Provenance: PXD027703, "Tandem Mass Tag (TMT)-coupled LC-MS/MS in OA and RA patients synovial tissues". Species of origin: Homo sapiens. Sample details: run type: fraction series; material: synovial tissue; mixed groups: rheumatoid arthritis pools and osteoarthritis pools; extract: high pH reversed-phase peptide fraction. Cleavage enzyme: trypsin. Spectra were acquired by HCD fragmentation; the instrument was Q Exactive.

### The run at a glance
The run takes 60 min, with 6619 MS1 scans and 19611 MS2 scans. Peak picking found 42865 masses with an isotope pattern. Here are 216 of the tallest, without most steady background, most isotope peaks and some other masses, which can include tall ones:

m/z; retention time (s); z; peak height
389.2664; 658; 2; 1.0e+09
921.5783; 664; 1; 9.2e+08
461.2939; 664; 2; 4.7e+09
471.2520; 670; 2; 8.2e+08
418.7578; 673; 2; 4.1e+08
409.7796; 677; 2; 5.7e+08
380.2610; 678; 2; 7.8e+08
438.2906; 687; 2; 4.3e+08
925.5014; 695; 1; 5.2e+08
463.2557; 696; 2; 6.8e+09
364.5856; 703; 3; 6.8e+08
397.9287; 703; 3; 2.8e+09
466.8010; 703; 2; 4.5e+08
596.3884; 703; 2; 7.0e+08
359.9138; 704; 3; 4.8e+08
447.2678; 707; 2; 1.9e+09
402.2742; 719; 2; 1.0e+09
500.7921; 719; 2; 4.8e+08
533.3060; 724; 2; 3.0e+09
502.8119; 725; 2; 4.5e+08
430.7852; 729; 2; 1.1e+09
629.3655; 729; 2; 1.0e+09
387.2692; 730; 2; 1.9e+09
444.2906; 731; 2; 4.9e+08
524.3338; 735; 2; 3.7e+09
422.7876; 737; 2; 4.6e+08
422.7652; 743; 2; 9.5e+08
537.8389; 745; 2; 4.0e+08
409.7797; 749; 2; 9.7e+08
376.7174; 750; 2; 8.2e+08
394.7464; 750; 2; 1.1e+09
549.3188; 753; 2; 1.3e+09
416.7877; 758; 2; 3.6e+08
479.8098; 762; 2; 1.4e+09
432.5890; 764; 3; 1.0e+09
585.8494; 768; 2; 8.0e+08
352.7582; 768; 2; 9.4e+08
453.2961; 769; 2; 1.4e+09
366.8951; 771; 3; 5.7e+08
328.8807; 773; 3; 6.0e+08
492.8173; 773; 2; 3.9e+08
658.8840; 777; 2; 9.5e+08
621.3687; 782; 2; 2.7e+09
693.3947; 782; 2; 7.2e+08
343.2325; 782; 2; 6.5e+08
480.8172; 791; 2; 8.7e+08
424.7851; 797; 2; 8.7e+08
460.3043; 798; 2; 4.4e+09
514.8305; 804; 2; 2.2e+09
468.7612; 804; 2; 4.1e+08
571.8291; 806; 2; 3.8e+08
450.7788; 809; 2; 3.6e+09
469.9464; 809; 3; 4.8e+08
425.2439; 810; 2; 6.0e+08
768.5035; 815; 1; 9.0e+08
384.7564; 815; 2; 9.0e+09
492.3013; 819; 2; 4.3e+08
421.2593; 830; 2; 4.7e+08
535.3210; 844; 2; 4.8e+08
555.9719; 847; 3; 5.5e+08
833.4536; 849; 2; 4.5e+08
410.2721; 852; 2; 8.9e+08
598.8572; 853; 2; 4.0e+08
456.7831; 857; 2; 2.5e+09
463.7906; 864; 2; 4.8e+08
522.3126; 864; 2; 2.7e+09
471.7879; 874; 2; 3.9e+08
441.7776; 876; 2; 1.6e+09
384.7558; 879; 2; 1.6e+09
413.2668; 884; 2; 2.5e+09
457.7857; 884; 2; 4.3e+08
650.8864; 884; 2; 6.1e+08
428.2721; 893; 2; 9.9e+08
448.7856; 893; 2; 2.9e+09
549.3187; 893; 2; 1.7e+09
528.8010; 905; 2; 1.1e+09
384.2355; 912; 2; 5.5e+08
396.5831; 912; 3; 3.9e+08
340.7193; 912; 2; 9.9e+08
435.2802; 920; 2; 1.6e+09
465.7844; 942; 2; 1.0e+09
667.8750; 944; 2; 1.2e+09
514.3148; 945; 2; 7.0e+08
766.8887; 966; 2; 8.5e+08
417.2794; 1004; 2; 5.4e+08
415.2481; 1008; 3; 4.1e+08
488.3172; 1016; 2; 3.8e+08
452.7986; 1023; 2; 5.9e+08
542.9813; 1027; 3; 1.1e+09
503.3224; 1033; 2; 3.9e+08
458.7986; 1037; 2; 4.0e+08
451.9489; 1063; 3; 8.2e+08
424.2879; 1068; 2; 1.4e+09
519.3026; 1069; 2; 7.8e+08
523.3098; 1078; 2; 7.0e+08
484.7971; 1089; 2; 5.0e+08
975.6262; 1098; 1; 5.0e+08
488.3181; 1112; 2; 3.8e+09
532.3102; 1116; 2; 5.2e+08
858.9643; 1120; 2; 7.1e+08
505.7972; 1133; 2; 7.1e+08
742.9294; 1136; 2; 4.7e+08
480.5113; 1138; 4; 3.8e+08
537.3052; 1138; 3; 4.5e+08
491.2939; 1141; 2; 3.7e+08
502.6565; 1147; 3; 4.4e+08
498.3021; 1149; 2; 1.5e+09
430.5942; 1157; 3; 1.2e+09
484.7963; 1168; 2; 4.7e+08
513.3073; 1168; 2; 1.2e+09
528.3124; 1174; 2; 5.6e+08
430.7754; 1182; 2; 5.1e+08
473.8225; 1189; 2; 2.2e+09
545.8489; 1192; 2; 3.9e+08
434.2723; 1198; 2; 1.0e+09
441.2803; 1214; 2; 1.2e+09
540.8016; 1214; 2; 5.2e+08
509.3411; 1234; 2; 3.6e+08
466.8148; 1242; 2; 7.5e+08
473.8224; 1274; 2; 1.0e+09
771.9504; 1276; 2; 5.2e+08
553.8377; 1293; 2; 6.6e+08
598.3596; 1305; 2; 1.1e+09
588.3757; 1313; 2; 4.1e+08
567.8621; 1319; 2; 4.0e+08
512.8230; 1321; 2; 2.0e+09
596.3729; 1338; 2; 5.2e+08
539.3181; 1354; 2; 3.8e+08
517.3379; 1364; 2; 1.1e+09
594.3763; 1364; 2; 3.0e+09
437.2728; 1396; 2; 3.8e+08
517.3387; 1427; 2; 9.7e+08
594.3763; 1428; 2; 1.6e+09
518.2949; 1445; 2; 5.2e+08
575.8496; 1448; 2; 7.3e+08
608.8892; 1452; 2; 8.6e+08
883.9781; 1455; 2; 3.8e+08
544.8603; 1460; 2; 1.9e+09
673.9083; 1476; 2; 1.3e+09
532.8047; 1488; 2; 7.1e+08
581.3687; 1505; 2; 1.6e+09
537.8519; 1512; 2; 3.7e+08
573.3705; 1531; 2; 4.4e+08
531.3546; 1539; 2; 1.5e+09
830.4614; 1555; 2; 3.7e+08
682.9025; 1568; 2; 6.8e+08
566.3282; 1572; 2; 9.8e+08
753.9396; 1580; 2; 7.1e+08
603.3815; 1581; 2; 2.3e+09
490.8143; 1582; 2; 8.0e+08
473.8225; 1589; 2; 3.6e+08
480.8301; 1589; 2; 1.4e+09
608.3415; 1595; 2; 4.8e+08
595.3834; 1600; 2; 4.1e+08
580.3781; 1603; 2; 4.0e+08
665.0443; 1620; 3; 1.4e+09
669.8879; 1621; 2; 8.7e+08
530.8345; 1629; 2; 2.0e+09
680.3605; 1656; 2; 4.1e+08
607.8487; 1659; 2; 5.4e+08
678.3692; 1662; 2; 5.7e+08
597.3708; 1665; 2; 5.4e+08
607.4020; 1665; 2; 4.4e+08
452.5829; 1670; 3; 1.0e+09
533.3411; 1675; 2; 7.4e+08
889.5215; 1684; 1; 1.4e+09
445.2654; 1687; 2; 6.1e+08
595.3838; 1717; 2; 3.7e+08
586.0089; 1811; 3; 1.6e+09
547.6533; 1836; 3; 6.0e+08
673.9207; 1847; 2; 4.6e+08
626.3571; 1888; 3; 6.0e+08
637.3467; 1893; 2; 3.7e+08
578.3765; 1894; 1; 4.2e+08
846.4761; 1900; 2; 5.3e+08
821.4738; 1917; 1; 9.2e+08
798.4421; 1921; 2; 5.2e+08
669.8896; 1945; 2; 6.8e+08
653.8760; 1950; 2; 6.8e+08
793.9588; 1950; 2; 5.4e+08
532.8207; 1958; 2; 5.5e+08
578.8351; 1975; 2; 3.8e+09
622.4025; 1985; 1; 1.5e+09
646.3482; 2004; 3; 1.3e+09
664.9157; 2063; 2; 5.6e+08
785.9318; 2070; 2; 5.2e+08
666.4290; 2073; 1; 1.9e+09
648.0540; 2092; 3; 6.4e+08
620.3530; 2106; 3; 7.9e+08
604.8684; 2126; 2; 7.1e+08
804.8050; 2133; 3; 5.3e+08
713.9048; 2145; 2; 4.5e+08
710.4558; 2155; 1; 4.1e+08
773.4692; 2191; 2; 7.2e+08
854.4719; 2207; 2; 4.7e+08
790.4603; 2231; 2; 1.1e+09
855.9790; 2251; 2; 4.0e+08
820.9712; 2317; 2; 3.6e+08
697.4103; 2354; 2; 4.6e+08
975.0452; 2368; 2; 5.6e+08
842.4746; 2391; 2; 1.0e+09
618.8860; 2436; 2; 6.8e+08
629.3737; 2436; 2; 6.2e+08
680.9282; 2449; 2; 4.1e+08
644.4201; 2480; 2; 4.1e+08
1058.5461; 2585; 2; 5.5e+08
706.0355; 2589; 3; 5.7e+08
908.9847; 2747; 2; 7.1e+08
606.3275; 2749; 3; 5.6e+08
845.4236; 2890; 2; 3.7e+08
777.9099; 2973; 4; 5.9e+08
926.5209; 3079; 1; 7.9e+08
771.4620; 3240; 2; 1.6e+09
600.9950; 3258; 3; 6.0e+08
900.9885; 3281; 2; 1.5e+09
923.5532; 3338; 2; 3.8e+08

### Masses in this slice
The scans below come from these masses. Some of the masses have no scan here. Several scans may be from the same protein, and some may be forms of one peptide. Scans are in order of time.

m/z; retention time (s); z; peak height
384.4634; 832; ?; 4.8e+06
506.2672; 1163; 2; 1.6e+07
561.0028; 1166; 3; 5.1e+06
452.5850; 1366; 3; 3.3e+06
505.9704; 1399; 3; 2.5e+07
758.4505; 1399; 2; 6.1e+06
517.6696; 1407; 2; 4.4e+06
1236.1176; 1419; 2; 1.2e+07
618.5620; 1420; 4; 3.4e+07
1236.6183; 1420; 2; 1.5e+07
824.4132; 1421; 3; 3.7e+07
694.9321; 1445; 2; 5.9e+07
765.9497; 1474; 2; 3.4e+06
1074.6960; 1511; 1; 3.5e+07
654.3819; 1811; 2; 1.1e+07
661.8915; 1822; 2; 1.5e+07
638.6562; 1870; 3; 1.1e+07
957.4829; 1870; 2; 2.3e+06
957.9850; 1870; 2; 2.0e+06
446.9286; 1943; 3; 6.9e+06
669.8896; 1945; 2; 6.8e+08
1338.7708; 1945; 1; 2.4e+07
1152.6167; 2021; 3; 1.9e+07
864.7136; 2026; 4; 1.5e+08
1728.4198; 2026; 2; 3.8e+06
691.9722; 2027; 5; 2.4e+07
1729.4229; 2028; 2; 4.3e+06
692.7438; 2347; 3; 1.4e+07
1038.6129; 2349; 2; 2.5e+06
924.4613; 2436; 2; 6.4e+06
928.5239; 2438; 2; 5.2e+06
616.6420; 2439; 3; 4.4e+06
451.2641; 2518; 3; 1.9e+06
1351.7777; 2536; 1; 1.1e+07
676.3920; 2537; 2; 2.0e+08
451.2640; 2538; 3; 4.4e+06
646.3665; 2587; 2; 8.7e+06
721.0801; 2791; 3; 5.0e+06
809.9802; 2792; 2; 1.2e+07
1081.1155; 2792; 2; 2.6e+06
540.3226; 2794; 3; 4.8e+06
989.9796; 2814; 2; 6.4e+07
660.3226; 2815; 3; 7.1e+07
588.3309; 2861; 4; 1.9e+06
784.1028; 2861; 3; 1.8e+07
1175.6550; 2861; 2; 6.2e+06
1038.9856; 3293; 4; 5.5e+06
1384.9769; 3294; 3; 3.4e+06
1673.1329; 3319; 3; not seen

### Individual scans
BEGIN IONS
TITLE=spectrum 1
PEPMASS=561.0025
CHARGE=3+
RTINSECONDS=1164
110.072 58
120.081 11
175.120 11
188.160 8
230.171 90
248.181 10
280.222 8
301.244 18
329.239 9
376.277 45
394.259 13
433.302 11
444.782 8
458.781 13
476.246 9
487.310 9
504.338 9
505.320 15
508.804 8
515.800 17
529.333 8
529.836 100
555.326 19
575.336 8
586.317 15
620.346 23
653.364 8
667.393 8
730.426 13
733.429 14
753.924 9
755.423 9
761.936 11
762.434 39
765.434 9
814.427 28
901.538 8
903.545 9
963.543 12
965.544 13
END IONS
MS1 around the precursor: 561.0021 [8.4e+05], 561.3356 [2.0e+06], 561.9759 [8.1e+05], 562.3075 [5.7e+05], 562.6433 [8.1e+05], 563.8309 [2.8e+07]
Candidate: (tmt)-K(tmt)AEENFQK(tmt) [confident, 99%]
Matched peaks: 120.08 [imm F]; 230.17 [intact tag]; 376.28 [y1]; 394.26 [b3^2]; 458.78 [b4^2]; 487.31 [y2-NH3]; 504.34 [y2]; 515.80 [b5^2]; 555.33 [prec-NH3^3]; 653.36 [b7^2]; 765.43 [y4]

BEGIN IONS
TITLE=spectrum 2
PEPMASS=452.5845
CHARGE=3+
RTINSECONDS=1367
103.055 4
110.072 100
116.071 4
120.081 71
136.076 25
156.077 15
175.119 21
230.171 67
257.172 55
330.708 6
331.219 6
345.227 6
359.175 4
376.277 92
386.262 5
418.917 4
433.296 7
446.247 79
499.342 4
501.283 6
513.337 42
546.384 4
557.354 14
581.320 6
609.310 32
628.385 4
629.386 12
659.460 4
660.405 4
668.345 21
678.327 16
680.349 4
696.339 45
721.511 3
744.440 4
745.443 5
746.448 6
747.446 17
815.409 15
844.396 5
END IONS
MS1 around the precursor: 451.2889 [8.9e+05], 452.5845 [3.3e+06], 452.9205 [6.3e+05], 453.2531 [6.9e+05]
Candidate: (tmt)-TDYSFHK(tmt) [confident, 99%]
Matched peaks: 110.07 [imm H]; 120.08 [imm F]; 136.08 [imm Y]; 230.17 [intact tag]; 257.17 [y2^2]; 330.71 [y3^2]; 331.22 [b1]; 376.28 [y1]; 446.25 [b2]; 513.34 [y2]; 581.32 [a3]; 609.31 [b3]; 660.41 [y3]; 668.35 [a4]; 678.33 [b4-H2O]; 696.34 [b4]

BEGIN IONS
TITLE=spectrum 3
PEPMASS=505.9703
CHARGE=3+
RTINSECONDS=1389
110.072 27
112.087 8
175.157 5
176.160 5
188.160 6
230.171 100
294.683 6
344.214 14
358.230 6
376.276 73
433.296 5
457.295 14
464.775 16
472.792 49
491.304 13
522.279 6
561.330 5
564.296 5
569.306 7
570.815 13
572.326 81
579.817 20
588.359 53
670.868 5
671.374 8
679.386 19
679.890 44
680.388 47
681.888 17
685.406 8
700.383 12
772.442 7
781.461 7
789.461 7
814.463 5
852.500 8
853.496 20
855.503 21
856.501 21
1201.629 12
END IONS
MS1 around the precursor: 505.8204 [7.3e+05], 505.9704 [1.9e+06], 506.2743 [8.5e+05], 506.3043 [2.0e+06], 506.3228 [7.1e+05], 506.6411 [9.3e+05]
Candidate: (tmt)-NLDISRPDK(tmt) [confident, 99%]
Matched peaks: 112.09 [imm R-NH3]; 230.17 [intact tag]; 294.68 [y3^2]; 344.21 [b1]; 376.28 [y1]; 457.30 [b2]; 464.78 [b6^2]; 472.79 [y6^2]; 491.30 [y2]; 570.82 [b8^2]; 572.33 [b3]; 588.36 [y3]; 685.41 [b4]; 772.44 [b5]; 814.46 [y5-NH3]

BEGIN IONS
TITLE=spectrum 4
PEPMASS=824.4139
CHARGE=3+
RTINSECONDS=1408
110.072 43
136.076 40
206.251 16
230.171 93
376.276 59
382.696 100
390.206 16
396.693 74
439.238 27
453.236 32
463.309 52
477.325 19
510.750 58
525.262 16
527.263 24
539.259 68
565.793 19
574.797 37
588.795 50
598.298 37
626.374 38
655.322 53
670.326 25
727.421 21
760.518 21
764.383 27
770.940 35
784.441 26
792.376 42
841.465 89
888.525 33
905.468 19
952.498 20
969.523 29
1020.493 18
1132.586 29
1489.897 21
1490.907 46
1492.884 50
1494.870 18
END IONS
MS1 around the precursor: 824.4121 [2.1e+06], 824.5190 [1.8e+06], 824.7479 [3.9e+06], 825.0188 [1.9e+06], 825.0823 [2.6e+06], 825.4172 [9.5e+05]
Candidate: (tmt)-C(cam)HAGHLN(deam)GVYYQGGTYSK(tmt) [confident, 99%]
Matched peaks: 110.07 [imm H]; 136.08 [imm Y]; 230.17 [intact tag]; 376.28 [y1]; 390.21 [b1]; 396.69 [b5^2]; 453.24 [b6^2]; 463.31 [y2]; 510.75 [b7^2]; 527.26 [b2]; 539.26 [b8^2]; 588.80 [b9^2]; 598.30 [b3]; 626.37 [y3]; 655.32 [b4]; 670.33 [b10^2]; 727.42 [y4]; 764.38 [a5]; 784.44 [y5]; 792.38 [b5]; 841.47 [y6]; 905.47 [b6]; 952.50 [y7-NH3]; 969.52 [y7]; 1020.49 [b7]; 1132.59 [y8]

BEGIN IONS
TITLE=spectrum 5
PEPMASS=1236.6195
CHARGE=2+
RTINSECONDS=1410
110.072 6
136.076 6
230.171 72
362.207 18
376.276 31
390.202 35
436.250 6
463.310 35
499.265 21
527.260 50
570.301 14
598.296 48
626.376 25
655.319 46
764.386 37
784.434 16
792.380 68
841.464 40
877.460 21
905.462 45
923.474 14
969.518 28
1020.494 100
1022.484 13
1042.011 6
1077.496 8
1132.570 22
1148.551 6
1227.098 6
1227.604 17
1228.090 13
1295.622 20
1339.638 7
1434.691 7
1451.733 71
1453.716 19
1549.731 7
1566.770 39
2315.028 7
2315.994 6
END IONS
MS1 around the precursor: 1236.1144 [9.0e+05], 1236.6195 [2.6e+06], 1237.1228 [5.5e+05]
Candidate: (tmt)-C(cam)HAGHLN(deam)GVYYQGGTYSK(tmt) via the M+1 peak [fairly confident, 90%]
Matched peaks: 110.07 [imm H]; 136.08 [imm Y]; 230.17 [intact tag]; 362.21 [a1]; 376.28 [y1]; 390.20 [b1]; 463.31 [y2]; 499.27 [a2]; 527.26 [b2]; 570.30 [a3]; 598.30 [b3]; 626.38 [y3]; 655.32 [b4]; 764.39 [a5]; 784.43 [y5]; 792.38 [b5]; 841.46 [y6]; 905.46 [b6]; 969.52 [y7]; 1020.49 [b7]; 1077.50 [b8]; 1132.57 [y8]; 1227.10 [prec-H2O^2]; 1227.60 [prec-NH3^2]; 1295.62 [y9]; 1339.64 [b10]; 1434.69 [y11-NH3]; 1451.73 [y11]; 1549.73 [y12-NH3]; 1566.77 [y12]

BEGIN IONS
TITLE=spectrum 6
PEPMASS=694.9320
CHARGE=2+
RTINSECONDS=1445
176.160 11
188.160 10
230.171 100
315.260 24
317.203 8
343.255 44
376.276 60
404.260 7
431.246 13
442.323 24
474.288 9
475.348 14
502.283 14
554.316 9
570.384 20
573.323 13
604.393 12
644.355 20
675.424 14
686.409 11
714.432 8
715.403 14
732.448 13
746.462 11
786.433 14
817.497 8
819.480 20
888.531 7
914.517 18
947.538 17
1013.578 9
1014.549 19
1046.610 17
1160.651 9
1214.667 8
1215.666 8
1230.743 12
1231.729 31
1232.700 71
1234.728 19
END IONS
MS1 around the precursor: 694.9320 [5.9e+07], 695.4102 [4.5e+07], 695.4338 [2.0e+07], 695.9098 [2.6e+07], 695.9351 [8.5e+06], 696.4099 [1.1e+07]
Candidate: (tmt)-LVQSGAEVK(tmt) [confident, 99%]
Matched peaks: 230.17 [intact tag]; 315.26 [a1]; 343.26 [b1]; 376.28 [y1]; 442.32 [b2]; 475.35 [y2]; 570.38 [b3]; 604.39 [y3]; 675.42 [y4]; 686.41 [prec-NH3^2]; 714.43 [b5]; 732.45 [y5]; 819.48 [y6]; 914.52 [b7]; 947.54 [y7]; 1013.58 [b8]; 1046.61 [y8]

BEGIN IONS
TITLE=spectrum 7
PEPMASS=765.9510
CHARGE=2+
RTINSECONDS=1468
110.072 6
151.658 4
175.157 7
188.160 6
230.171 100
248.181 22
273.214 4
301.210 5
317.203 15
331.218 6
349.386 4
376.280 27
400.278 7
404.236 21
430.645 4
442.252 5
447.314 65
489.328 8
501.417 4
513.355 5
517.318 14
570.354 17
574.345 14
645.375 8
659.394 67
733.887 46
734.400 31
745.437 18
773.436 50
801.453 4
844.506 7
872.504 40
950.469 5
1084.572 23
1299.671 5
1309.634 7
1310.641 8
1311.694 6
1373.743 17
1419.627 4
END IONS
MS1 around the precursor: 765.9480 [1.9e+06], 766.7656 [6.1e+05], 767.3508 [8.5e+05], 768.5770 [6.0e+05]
Candidate: (tmt)-SSLGAQVPDAK(tmt) [confident, 99%]
Matched peaks: 230.17 [intact tag]; 317.20 [b1]; 376.28 [y1]; 404.24 [b2]; 447.31 [y2]; 489.33 [a3]; 517.32 [b3]; 574.35 [b4]; 645.38 [b5]; 659.39 [y4]; 745.44 [a6]; 773.44 [b6]; 844.51 [a7]; 872.50 [b7]; 1084.57 [b9]

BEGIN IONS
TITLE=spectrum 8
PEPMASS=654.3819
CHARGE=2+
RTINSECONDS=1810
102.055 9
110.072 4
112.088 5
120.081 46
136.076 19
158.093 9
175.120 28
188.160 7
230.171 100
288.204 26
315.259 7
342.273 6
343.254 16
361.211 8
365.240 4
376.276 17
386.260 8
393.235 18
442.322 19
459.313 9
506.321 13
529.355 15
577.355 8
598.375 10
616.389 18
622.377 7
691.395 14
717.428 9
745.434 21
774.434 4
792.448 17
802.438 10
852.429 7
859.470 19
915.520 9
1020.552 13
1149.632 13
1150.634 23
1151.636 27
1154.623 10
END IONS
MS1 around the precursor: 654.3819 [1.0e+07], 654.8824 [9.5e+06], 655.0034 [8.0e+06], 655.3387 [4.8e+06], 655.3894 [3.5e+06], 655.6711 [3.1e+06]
Candidate: (tmt)-YIANTVELR [confident, 99%]
Matched peaks: 102.06 [imm E]; 112.09 [imm R-NH3]; 136.08 [imm Y]; 158.09 [y1-NH3]; 175.12 [y1]; 230.17 [intact tag]; 288.20 [y2]; 365.24 [a1]; 393.24 [b1]; 506.32 [b2]; 577.36 [b3]; 691.40 [b4]; 774.43 [b5-H2O]; 792.45 [b5]; 802.44 [y7]; 915.52 [y8]; 1020.55 [b7]

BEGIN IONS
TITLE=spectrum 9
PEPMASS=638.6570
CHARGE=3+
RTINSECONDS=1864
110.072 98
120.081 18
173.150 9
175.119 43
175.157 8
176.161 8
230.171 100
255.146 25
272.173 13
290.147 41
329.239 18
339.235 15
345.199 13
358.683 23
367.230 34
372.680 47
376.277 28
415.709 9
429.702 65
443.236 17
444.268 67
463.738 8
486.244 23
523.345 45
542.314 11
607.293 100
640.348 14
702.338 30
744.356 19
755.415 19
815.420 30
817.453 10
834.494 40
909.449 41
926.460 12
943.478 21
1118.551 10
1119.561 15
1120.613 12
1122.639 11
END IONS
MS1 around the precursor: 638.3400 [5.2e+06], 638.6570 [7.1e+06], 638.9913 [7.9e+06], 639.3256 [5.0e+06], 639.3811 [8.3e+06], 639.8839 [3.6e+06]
Candidate: (tmt)-DFDHNLQLC(cam)VGNPR [confident, 99%]
Matched peaks: 110.07 [imm H]; 120.08 [imm F]; 175.12 [y1]; 230.17 [intact tag]; 255.15 [y2-NH3]; 272.17 [y2]; 345.20 [b1]; 372.68 [b4^2]; 429.70 [b5^2]; 443.24 [y4]; 486.24 [b6^2]; 542.31 [y5]; 607.29 [b3]; 702.34 [y6]; 744.36 [b4]; 815.42 [y7]; 926.46 [y8-NH3]; 943.48 [y8]

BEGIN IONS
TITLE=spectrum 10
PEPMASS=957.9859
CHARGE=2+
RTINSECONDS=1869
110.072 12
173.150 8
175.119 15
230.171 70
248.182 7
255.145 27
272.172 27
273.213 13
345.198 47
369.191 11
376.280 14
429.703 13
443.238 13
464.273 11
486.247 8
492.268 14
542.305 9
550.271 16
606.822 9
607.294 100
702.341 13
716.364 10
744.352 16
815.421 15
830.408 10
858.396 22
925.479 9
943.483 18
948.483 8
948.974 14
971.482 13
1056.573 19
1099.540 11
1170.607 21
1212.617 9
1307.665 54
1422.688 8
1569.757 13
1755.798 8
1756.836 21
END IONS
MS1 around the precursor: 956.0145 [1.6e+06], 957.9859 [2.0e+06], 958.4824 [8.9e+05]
Candidate: (tmt)-DFDHNLQLC(cam)VGNPR via the M+1 peak [confident, 99%]
Matched peaks: 110.07 [imm H]; 175.12 [y1]; 230.17 [intact tag]; 255.15 [y2-NH3]; 272.17 [y2]; 345.20 [b1]; 369.19 [y3-NH3]; 443.24 [y4]; 464.27 [a2]; 492.27 [b2]; 542.31 [y5]; 550.27 [b7^2]; 606.82 [b8^2]; 607.29 [b3]; 702.34 [y6]; 744.35 [b4]; 815.42 [y7]; 858.40 [b5]; 943.48 [y8]; 948.48 [prec-H2O^2]; 948.97 [prec-NH3^2]; 971.48 [b6]; 1056.57 [y9]; 1099.54 [b7]; 1170.61 [y10]; 1212.62 [b8]; 1307.67 [y11]; 1422.69 [y12]; 1569.76 [y13]

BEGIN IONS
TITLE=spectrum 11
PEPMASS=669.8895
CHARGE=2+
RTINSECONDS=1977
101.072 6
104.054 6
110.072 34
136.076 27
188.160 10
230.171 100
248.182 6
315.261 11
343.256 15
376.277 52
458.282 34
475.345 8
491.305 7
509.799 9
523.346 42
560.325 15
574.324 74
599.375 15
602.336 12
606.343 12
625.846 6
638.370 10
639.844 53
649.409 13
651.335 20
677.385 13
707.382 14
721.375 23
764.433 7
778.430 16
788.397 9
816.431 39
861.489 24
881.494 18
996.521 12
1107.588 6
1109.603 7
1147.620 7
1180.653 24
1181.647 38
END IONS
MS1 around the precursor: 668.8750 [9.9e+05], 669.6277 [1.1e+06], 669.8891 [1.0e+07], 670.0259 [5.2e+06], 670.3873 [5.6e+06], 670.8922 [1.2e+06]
Candidate: (tmt)-LDGSVDFK(tmt) [confident, 99%]
Matched peaks: 230.17 [intact tag]; 315.26 [a1]; 343.26 [b1]; 376.28 [y1]; 458.28 [b2]; 523.35 [y2]; 602.34 [b4]; 638.37 [y3]; 816.43 [b6]; 881.49 [y6]; 996.52 [y7]

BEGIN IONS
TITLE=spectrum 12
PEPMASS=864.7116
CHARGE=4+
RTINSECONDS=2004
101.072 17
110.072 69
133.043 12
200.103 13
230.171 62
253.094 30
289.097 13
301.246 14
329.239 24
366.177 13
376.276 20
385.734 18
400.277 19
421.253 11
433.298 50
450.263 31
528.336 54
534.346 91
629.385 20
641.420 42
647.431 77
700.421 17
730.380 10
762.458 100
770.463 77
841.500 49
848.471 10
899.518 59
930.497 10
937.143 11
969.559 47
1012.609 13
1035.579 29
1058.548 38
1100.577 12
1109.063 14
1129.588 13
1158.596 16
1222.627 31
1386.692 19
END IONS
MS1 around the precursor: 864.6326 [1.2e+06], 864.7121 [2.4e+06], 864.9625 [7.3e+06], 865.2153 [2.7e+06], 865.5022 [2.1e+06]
Candidate: (tmt)-VAQLEAQC(cam)QEPC(cam)K(tmt)DTVQIHDITGK(tmt) [confident, 99%]
Matched peaks: 101.07 [imm Q]; 110.07 [imm H]; 133.04 [imm C(cam)]; 200.10 [int(AQ)]; 230.17 [intact tag]; 253.09 [int(HD)]; 289.10 [int(QC(cam))]; 301.25 [a1]; 329.24 [b1]; 366.18 [int(IHD)]; 376.28 [y1]; 400.28 [b2]; 433.30 [y2]; 450.26 [y6^2]; 528.34 [b3]; 534.35 [y3]; 641.42 [b4]; 647.43 [y4]; 730.38 [int(PC(cam)K(tmt)D)]; 762.46 [y5]; 770.46 [b5]; 841.50 [b6]; 899.52 [y6]; 930.50 [int(PC(cam)K(tmt)DTV)]; 937.14 [b20^3]; 969.56 [b7]; 1012.61 [y7]; 1035.58 [y14^2]; 1109.06 [b15^2]; 1129.59 [b8]; 1158.60 [b16^2]; 1222.63 [b17^2]; 1386.69 [b10]

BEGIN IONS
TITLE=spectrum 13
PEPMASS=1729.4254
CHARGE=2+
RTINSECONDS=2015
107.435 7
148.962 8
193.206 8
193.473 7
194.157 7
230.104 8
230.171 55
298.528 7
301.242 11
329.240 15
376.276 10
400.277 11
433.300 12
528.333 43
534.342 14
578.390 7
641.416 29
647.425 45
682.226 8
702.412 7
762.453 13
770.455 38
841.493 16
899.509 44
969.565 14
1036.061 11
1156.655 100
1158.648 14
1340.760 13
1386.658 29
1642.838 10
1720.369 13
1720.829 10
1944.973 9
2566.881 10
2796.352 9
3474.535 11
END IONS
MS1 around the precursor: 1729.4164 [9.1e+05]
Candidate: (tmt)-VAQLEAQC(cam)QEPC(cam)K(tmt)DTVQIHDITGK(tmt) via the M+2 peak [confident, 98%]
Matched peaks: 230.17 [intact tag]; 301.24 [a1]; 329.24 [b1]; 376.28 [y1]; 400.28 [b2]; 433.30 [y2]; 528.33 [b3]; 534.34 [y3]; 641.42 [b4]; 647.43 [y4]; 762.45 [y5]; 770.46 [b5]; 841.49 [b6]; 899.51 [y6]; 969.57 [b7]; 1340.76 [y10]

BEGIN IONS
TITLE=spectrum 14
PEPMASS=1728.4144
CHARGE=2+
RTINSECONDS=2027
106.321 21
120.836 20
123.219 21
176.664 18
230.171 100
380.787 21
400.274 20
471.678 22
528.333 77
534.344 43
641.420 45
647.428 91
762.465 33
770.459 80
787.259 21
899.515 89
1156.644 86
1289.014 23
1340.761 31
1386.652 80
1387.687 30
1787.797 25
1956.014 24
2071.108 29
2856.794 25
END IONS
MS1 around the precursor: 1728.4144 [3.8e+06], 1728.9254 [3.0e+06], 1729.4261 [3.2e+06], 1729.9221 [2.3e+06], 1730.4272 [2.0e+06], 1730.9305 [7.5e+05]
The same neutral mass as scan 12, in a different charge state and at about the same time. The peaks in common include scan 12's b2, b3, b4, b5, y3, y4 and y6.
Candidate: (tmt)-VAQLEAQC(cam)QEPC(cam)K(tmt)DTVQIHDITGK(tmt) [fairly confident, 90%]
Matched peaks: 230.17 [intact tag]; 400.27 [b2]; 528.33 [b3]; 534.34 [y3]; 641.42 [b4]; 647.43 [y4]; 770.46 [b5]; 899.52 [y6]; 1340.76 [y10]

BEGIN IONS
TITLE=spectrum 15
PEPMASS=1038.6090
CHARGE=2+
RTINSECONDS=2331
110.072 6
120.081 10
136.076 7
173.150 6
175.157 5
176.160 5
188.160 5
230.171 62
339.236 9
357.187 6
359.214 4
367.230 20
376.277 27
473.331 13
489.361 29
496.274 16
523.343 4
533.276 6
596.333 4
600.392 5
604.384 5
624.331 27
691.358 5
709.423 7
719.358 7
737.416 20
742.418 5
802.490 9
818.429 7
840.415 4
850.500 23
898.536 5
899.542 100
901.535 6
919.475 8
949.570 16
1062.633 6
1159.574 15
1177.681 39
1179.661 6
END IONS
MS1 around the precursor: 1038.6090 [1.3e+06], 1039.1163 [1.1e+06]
Candidate: (tmt)-HEQILVLDPPTDLK(tmt) [confident, 99%]
Matched peaks: 110.07 [imm H]; 230.17 [intact tag]; 339.24 [a1]; 367.23 [b1]; 376.28 [y1]; 489.36 [y2]; 496.27 [b2]; 596.33 [a3]; 604.38 [y3]; 624.33 [b3]; 709.42 [a4]; 737.42 [b4]; 802.49 [y5]; 850.50 [b5]; 899.54 [y6]; 949.57 [b6]; 1177.68 [b8]

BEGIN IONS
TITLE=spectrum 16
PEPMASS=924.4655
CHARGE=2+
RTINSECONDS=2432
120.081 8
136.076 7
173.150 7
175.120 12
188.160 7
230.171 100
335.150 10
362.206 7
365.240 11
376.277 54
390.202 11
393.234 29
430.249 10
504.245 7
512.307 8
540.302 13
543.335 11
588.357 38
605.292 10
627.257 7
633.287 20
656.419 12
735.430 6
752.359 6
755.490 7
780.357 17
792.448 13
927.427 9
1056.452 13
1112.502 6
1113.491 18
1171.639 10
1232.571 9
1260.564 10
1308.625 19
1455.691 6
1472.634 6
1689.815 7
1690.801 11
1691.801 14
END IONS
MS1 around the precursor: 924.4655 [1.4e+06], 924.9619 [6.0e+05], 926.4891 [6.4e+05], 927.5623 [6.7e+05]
Candidate: (tmt)-C(cam)NEFFEGFPDK(tmt) [fairly confident, 90%]
Matched peaks: 120.08 [imm F]; 230.17 [intact tag]; 362.21 [a1]; 376.28 [y1]; 390.20 [b1]; 504.25 [b2]; 588.36 [y3]; 605.29 [a3]; 633.29 [b3]; 735.43 [y4]; 752.36 [a4]; 780.36 [b4]; 792.45 [y5]; 927.43 [b5]; 1113.49 [b7]; 1232.57 [a8]; 1260.56 [b8]; 1472.63 [b10]

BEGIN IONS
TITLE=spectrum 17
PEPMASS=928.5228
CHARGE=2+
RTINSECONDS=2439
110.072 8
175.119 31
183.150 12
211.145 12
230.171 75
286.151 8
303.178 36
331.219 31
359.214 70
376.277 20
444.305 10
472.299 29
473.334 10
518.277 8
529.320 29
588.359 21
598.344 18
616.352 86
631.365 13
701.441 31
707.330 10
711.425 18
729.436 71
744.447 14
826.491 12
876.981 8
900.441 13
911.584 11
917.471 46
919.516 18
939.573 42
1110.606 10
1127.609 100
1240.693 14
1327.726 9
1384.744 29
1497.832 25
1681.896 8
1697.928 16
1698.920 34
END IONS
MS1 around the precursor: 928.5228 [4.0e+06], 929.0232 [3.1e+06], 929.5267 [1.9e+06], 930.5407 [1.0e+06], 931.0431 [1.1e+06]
Candidate: (tmt)-ELGSLPLPLSTSEQR [confident, 99%]
Matched peaks: 175.12 [y1]; 183.15 [int(LP-CO)]; 211.15 [int(LP)]; 230.17 [intact tag]; 286.15 [y2-NH3]; 303.18 [y2]; 331.22 [a1]; 359.21 [b1]; 444.31 [a2]; 472.30 [b2]; 529.32 [b3]; 588.36 [a4]; 598.34 [b4-H2O]; 616.35 [b4]; 701.44 [a5]; 707.33 [y6]; 711.43 [b5-H2O]; 729.44 [b5]; 826.49 [b6]; 900.44 [y8-NH3]; 911.58 [a7]; 917.47 [y8]; 919.52 [prec-H2O^2]; 939.57 [b7]; 1127.61 [y10]; 1240.69 [y11]; 1327.73 [y12]; 1384.74 [y13]; 1497.83 [y14]

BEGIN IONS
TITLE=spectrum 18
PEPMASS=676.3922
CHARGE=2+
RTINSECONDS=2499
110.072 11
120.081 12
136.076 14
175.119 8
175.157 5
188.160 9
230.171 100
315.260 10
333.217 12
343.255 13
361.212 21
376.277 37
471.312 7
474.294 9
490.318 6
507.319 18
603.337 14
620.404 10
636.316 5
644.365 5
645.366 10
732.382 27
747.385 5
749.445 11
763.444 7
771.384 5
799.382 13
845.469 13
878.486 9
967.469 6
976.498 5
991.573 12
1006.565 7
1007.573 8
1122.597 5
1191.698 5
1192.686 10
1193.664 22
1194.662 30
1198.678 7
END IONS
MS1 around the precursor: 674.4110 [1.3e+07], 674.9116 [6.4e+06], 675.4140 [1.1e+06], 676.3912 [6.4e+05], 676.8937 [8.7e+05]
Candidate: (tmt)-MLEEIMK(tmt) [confident, 99%]
Matched peaks: 230.17 [intact tag]; 333.22 [a1]; 361.21 [b1]; 376.28 [y1]; 474.29 [b2]; 507.32 [y2]; 603.34 [b3]; 620.40 [y3]; 732.38 [b4]; 749.45 [y4]; 845.47 [b5]; 878.49 [y5]; 976.50 [b6]; 991.57 [y6]

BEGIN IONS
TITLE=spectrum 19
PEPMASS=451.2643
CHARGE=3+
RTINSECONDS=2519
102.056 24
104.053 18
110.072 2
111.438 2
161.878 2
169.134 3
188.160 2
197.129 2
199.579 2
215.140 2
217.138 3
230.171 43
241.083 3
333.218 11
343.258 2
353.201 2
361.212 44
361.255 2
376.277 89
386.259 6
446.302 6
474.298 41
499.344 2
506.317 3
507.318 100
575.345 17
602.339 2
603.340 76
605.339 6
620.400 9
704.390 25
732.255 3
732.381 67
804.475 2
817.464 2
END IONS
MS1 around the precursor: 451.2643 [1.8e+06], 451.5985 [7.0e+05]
Same neutral mass as scan 18, in a different charge state and at about the same time. Shared peaks include scan 18's b1, b2, b3, b4, y1, y2 and y3.
Candidate: (tmt)-MLEEIMK(tmt) [confident, 99%]
Matched peaks: 102.06 [imm E]; 104.05 [imm M]; 230.17 [intact tag]; 333.22 [a1]; 361.21 [b1]; 376.28 [y1]; 446.30 [a2]; 474.30 [b2]; 507.32 [y2]; 575.35 [a3]; 603.34 [b3]; 620.40 [y3]; 704.39 [a4]; 732.38 [b4]

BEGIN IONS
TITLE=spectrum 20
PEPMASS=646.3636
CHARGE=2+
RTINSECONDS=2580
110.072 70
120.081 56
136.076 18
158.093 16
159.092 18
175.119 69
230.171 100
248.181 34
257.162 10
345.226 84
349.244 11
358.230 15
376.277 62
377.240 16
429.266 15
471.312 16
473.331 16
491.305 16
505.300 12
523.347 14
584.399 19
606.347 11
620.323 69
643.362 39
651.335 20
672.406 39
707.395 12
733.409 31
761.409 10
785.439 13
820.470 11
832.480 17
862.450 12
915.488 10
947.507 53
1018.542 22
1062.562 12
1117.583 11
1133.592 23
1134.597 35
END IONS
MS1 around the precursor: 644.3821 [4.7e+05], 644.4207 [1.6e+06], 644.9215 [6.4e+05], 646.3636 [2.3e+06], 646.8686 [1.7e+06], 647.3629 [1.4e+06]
Candidate: (tmt)-FQDLVDAVR [confident, 99%]
Matched peaks: 120.08 [imm F]; 158.09 [y1-NH3]; 175.12 [y1]; 230.17 [intact tag]; 257.16 [y2-NH3]; 345.23 [y3]; 349.24 [a1]; 377.24 [b1]; 505.30 [b2]; 620.32 [b3]; 672.41 [y6]; 733.41 [b4]; 832.48 [b5]; 915.49 [y8]; 947.51 [b6]; 1018.54 [b7]

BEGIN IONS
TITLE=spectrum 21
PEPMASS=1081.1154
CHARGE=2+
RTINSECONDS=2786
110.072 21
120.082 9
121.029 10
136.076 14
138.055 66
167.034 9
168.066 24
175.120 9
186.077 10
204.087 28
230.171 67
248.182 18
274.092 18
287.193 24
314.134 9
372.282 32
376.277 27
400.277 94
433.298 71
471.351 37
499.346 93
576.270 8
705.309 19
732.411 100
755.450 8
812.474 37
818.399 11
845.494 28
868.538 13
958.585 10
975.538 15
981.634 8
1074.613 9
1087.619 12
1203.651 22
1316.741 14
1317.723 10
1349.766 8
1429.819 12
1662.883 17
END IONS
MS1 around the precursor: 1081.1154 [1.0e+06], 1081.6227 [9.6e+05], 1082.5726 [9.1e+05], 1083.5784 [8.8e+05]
Candidate: (tmt)-GLVPTDYVEILPSDGK(tmt) [confident, 99%]
Matched peaks: 136.08 [imm Y]; 230.17 [intact tag]; 287.19 [b1]; 314.13 [int(PTD)]; 372.28 [a2]; 376.28 [y1]; 400.28 [b2]; 433.30 [y2]; 471.35 [a3]; 499.35 [b3]; 576.27 [int(PTDYV)]; 705.31 [int(PTDYVE)]; 732.41 [y5]; 812.47 [b6]; 845.49 [y6]; 958.59 [y7]; 975.54 [b7]; 1074.61 [b8]; 1087.62 [y8]; 1203.65 [b9]; 1316.74 [b10]; 1349.77 [y10]; 1429.82 [b11]; 1662.88 [y13]

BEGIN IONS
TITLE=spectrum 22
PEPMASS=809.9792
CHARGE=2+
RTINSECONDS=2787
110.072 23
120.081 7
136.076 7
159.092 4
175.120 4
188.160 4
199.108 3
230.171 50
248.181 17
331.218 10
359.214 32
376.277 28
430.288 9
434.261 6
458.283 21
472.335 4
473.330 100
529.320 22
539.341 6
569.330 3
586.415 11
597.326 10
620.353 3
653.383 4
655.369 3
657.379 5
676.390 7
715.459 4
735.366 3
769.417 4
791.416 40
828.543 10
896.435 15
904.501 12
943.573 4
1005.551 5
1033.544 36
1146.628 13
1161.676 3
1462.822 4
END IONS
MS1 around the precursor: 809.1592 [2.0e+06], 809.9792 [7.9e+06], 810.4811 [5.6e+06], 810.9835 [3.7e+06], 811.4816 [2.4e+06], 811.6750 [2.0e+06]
Candidate: (tmt)-EVAFDLEIPK(tmt) [confident, 99%]
Matched peaks: 120.08 [imm F]; 230.17 [intact tag]; 331.22 [a1]; 359.21 [b1]; 376.28 [y1]; 430.29 [a2]; 458.28 [b2]; 473.33 [y2]; 529.32 [b3]; 586.42 [y3]; 676.39 [b4]; 715.46 [y4]; 791.42 [b5]; 828.54 [y5]; 904.50 [b6]; 943.57 [y6]; 1005.55 [a7]; 1033.54 [b7]; 1146.63 [b8]; 1161.68 [y8]

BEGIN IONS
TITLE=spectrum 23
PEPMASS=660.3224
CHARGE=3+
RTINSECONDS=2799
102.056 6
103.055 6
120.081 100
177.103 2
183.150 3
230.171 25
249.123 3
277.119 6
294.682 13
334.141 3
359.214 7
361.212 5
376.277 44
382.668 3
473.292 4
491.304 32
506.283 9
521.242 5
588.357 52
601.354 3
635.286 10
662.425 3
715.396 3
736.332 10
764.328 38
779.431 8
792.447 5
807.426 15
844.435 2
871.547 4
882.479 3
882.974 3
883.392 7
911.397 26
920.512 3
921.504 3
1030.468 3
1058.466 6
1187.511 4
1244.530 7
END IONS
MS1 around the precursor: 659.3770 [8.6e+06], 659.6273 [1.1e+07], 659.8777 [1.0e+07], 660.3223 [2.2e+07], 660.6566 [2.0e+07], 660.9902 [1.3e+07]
Relative to scan 16, this peptide measures about 131.03 Da heavier. Shared peaks include that scan's y1, y3 and y5. Shifted by that mass: scan 16's b1 to 521.24 (b2 here), b2 to 635.29 (b3 here), b3 to 764.33 (b4 here), b4 to 911.40 (b5 here), b5 to 1058.47 (b6 here).
Candidate: (tmt)-MC(cam)NEFFEGFPDK(tmt) [confident, 99%]
Matched peaks: 102.06 [imm E]; 120.08 [imm F]; 230.17 [intact tag]; 249.12 [int(EF-CO)]; 277.12 [int(EF)]; 294.68 [y3^2]; 334.14 [int(FEG)]; 359.21 [y4-H2O^2]; 361.21 [b1]; 376.28 [y1]; 473.29 [y2-H2O]; 491.30 [y2]; 521.24 [b2]; 588.36 [y3]; 635.29 [b3]; 736.33 [a4]; 764.33 [b4]; 792.45 [y5]; 911.40 [b5]; 1030.47 [a6]; 1058.47 [b6]; 1187.51 [b7]; 1244.53 [b8]

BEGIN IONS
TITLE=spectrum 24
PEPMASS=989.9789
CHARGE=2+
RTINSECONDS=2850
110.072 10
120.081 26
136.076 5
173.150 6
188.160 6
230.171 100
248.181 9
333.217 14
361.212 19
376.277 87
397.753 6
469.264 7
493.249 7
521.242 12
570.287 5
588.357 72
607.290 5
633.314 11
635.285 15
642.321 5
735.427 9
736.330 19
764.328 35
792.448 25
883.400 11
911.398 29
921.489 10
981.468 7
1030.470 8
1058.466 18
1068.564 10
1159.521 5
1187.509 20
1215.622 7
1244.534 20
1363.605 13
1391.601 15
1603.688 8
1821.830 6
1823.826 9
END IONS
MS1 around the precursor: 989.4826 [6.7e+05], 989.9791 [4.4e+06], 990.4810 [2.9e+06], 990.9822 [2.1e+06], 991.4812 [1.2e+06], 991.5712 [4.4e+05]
The same neutral mass as scan 23, in a different charge state. Recurring here: that scan's b4, b5, b6, b7, b8, y1, y3 and y5.
Candidate: (tmt)-MC(cam)NEFFEGFPDK(tmt) [confident, 99%]
Matched peaks: 120.08 [imm F]; 230.17 [intact tag]; 333.22 [a1]; 361.21 [b1]; 376.28 [y1]; 493.25 [a2]; 521.24 [b2]; 588.36 [y3]; 607.29 [a3]; 635.29 [b3]; 735.43 [y4]; 736.33 [a4]; 764.33 [b4]; 792.45 [y5]; 883.40 [a5]; 911.40 [b5]; 921.49 [y6]; 981.47 [prec-NH3^2]; 1030.47 [a6]; 1058.47 [b6]; 1068.56 [y7]; 1159.52 [a7]; 1187.51 [b7]; 1215.62 [y8]; 1244.53 [b8]; 1363.61 [a9]; 1391.60 [b9]; 1603.69 [b11]

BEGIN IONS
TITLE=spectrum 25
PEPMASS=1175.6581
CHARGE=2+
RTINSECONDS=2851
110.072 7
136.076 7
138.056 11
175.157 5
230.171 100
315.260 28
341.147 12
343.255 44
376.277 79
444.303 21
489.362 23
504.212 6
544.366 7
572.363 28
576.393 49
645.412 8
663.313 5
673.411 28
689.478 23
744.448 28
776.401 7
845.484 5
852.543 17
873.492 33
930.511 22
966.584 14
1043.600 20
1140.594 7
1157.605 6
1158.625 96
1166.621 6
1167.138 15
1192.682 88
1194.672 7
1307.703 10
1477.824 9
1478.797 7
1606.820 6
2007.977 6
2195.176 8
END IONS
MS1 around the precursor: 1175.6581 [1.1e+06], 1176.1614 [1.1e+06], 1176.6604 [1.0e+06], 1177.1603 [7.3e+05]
Candidate: (tmt)-ITQTAEGLDPENYLSIK(tmt) [confident, 99%]
Matched peaks: 136.08 [imm Y]; 230.17 [intact tag]; 315.26 [a1]; 341.15 [int(PEN)]; 343.26 [b1]; 376.28 [y1]; 444.30 [b2]; 489.36 [y2]; 504.21 [int(PENY)]; 544.37 [a3]; 572.36 [b3]; 576.39 [y3]; 645.41 [a4]; 673.41 [b4]; 689.48 [y4]; 744.45 [b5]; 852.54 [y5]; 873.49 [b6]; 930.51 [b7]; 966.58 [y6]; 1043.60 [b8]; 1158.63 [b9]; 1167.14 [prec-NH3^2]; 1192.68 [y8]; 1307.70 [y9]; 1477.82 [y11]

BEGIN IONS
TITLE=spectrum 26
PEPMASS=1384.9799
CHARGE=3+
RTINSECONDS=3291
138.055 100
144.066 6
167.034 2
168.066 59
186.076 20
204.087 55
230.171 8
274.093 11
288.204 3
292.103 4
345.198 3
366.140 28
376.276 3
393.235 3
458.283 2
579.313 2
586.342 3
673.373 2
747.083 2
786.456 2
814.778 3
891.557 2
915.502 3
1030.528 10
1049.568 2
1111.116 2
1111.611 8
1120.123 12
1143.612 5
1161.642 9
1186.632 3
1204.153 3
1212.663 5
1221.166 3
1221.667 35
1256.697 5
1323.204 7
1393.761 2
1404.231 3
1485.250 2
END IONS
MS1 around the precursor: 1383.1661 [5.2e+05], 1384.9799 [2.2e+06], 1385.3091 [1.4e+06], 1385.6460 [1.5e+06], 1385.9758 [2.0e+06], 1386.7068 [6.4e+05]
Candidate: (tmt)-DLQSLEDILHQVEN(HexNAc4Hex5NeuAc1)K(tmt) [fairly confident, 90%]
Matched peaks: 138.06 [HexNAc fragment oxonium]; 144.07 [HexNAc fragment oxonium]; 168.07 [HexNAc-2H2O oxonium]; 186.08 [HexNAc-H2O oxonium]; 204.09 [HexNAc oxonium]; 230.17 [intact tag]; 274.09 [NeuAc-H2O oxonium]; 292.10 [NeuAc oxonium]; 345.20 [b1]; 366.14 [HexHexNAc oxonium]; 376.28 [y1]; 458.28 [b2]; 586.34 [b3]; 673.37 [b4]; 747.08 [Y0^3]; 786.46 [b5]; 814.78 [Y1^3]; 915.50 [b6]; 1030.53 [b7]; 1120.12 [Y0^2]; 1143.61 [b8]; 1221.67 [Y1^2]; 1256.70 [b9]; 1323.20 [Y2^2]; 1393.76 [b10]; 1404.23 [Y3^2]; 1485.25 [Y4^2]

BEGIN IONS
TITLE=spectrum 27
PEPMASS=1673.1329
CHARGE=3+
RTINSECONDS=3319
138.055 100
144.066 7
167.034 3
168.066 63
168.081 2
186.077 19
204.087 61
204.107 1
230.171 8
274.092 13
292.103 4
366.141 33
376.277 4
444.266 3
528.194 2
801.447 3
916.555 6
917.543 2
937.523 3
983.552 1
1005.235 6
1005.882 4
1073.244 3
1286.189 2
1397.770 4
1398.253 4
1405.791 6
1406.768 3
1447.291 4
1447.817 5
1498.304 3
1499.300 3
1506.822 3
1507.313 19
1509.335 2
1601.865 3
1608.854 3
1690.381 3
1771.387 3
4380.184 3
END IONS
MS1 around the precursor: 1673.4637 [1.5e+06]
Candidate: (tmt)-VDK(tmt)DLQSLEDILHQVEN(HexNAc4Hex5NeuAc2)K(tmt) via the M+2 peak [fairly confident, 90%]
Matched peaks: 138.06 [HexNAc fragment oxonium]; 144.07 [HexNAc fragment oxonium]; 168.07 [HexNAc-2H2O oxonium]; 186.08 [HexNAc-H2O oxonium]; 204.09 [HexNAc oxonium]; 230.17 [intact tag]; 274.09 [NeuAc-H2O oxonium]; 292.10 [NeuAc oxonium]; 366.14 [HexHexNAc oxonium]; 376.28 [y1]; 444.27 [b2]; 528.19 [Hex2HexNAc oxonium]; 801.45 [b10^2]; 916.56 [b4]; 983.55 [y6]; 1005.24 [Y1^3]; 1405.79 [Y0^2]

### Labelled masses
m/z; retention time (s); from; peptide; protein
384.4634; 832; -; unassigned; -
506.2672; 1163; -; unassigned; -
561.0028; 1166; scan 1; (tmt)-K(tmt)AEENFQK(tmt); IFIT1
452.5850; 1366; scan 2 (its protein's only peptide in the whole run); (tmt)-TDYSFHK(tmt); HLA-DPA1 (rests on one peptide)
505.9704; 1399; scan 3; (tmt)-NLDISRPDK(tmt); STT3A
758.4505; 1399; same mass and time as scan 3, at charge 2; (tmt)-NLDISRPDK(tmt); STT3A
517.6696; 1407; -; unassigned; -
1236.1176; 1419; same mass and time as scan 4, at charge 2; (tmt)-C(cam)HAGHLN(deam)GVYYQGGTYSK(tmt); FGG
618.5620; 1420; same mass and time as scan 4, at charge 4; (tmt)-C(cam)HAGHLN(deam)GVYYQGGTYSK(tmt); FGG
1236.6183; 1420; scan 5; (tmt)-C(cam)HAGHLN(deam)GVYYQGGTYSK(tmt) via the M+1 peak; FGG
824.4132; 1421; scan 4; (tmt)-C(cam)HAGHLN(deam)GVYYQGGTYSK(tmt); FGG
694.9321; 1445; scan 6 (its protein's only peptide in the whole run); (tmt)-LVQSGAEVK(tmt); IGHV1-2 (or a close relative) (rests on one peptide)
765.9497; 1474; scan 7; (tmt)-SSLGAQVPDAK(tmt); RPN2
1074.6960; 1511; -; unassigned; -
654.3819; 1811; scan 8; (tmt)-YIANTVELR; RPN2
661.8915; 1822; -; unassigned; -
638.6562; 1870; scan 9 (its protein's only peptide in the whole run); (tmt)-DFDHNLQLC(cam)VGNPR; CMA1 (rests on one peptide)
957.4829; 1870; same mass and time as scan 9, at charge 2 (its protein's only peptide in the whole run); (tmt)-DFDHNLQLC(cam)VGNPR; CMA1 (rests on one peptide)
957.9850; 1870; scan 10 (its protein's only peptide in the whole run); (tmt)-DFDHNLQLC(cam)VGNPR via the M+1 peak; CMA1 (rests on one peptide)
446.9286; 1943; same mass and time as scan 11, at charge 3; (tmt)-LDGSVDFK(tmt); FGG
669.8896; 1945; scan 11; (tmt)-LDGSVDFK(tmt); FGG
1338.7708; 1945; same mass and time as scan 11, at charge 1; (tmt)-LDGSVDFK(tmt); FGG
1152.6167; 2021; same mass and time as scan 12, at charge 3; (tmt)-VAQLEAQC(cam)QEPC(cam)K(tmt)DTVQIHDITGK(tmt); FGG
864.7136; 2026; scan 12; (tmt)-VAQLEAQC(cam)QEPC(cam)K(tmt)DTVQIHDITGK(tmt); FGG
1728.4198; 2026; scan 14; (tmt)-VAQLEAQC(cam)QEPC(cam)K(tmt)DTVQIHDITGK(tmt); FGG
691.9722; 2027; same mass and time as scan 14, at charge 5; (tmt)-VAQLEAQC(cam)QEPC(cam)K(tmt)DTVQIHDITGK(tmt); FGG
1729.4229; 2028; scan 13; (tmt)-VAQLEAQC(cam)QEPC(cam)K(tmt)DTVQIHDITGK(tmt) via the M+2 peak; FGG
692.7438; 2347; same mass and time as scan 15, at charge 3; (tmt)-HEQILVLDPPTDLK(tmt); VAPA
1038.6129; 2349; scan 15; (tmt)-HEQILVLDPPTDLK(tmt); VAPA
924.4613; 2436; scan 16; (tmt)-C(cam)NEFFEGFPDK(tmt); S100A4
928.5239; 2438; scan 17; (tmt)-ELGSLPLPLSTSEQR; STX12
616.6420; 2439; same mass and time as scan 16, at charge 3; (tmt)-C(cam)NEFFEGFPDK(tmt); S100A4
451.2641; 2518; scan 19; (tmt)-MLEEIMK(tmt); FGG
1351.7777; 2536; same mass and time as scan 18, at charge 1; (tmt)-MLEEIMK(tmt); FGG
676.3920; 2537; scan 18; (tmt)-MLEEIMK(tmt); FGG
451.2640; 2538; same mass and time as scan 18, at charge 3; (tmt)-MLEEIMK(tmt); FGG
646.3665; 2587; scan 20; (tmt)-FQDLVDAVR; THBS1
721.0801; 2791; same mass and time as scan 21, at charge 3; (tmt)-GLVPTDYVEILPSDGK(tmt); SNX9
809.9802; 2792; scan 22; (tmt)-EVAFDLEIPK(tmt); ITIH1
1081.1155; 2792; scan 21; (tmt)-GLVPTDYVEILPSDGK(tmt); SNX9
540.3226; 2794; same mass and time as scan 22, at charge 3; (tmt)-EVAFDLEIPK(tmt); ITIH1
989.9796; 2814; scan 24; (tmt)-MC(cam)NEFFEGFPDK(tmt); S100A4
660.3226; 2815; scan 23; (tmt)-MC(cam)NEFFEGFPDK(tmt); S100A4
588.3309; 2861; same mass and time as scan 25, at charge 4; (tmt)-ITQTAEGLDPENYLSIK(tmt); NID2
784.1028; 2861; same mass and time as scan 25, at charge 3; (tmt)-ITQTAEGLDPENYLSIK(tmt); NID2
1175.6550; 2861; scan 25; (tmt)-ITQTAEGLDPENYLSIK(tmt); NID2
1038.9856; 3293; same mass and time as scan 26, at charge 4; (tmt)-DLQSLEDILHQVEN(HexNAc4Hex5NeuAc1)K(tmt); FGG
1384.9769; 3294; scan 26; (tmt)-DLQSLEDILHQVEN(HexNAc4Hex5NeuAc1)K(tmt); FGG
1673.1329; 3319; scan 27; (tmt)-VDK(tmt)DLQSLEDILHQVEN(HexNAc4Hex5NeuAc2)K(tmt) via the M+2 peak; FGG

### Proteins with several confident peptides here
- Scans 4, 5, 11, 12, 13, 14, 18, 19, 26 and 27: 6 peptides of Fibrinogen gamma chain (FGG, P02679). These scans cover residues 62-79, 115-121, 154-177, 224-231 and 365-382 of its 453 residues.
- Scans 7 and 8: 2 peptides of Dolichyl-diphosphooligosaccharide--protein glycosyltransferase subunit 2 (RPN2, P04844). These scans cover residues 59-69 and 358-366 of its 631 residues.
- Scans 16, 23 and 24: 2 peptides of Protein S100-A4 (S100A4, P26447). These scans cover residues 85-96 of its 101 residues.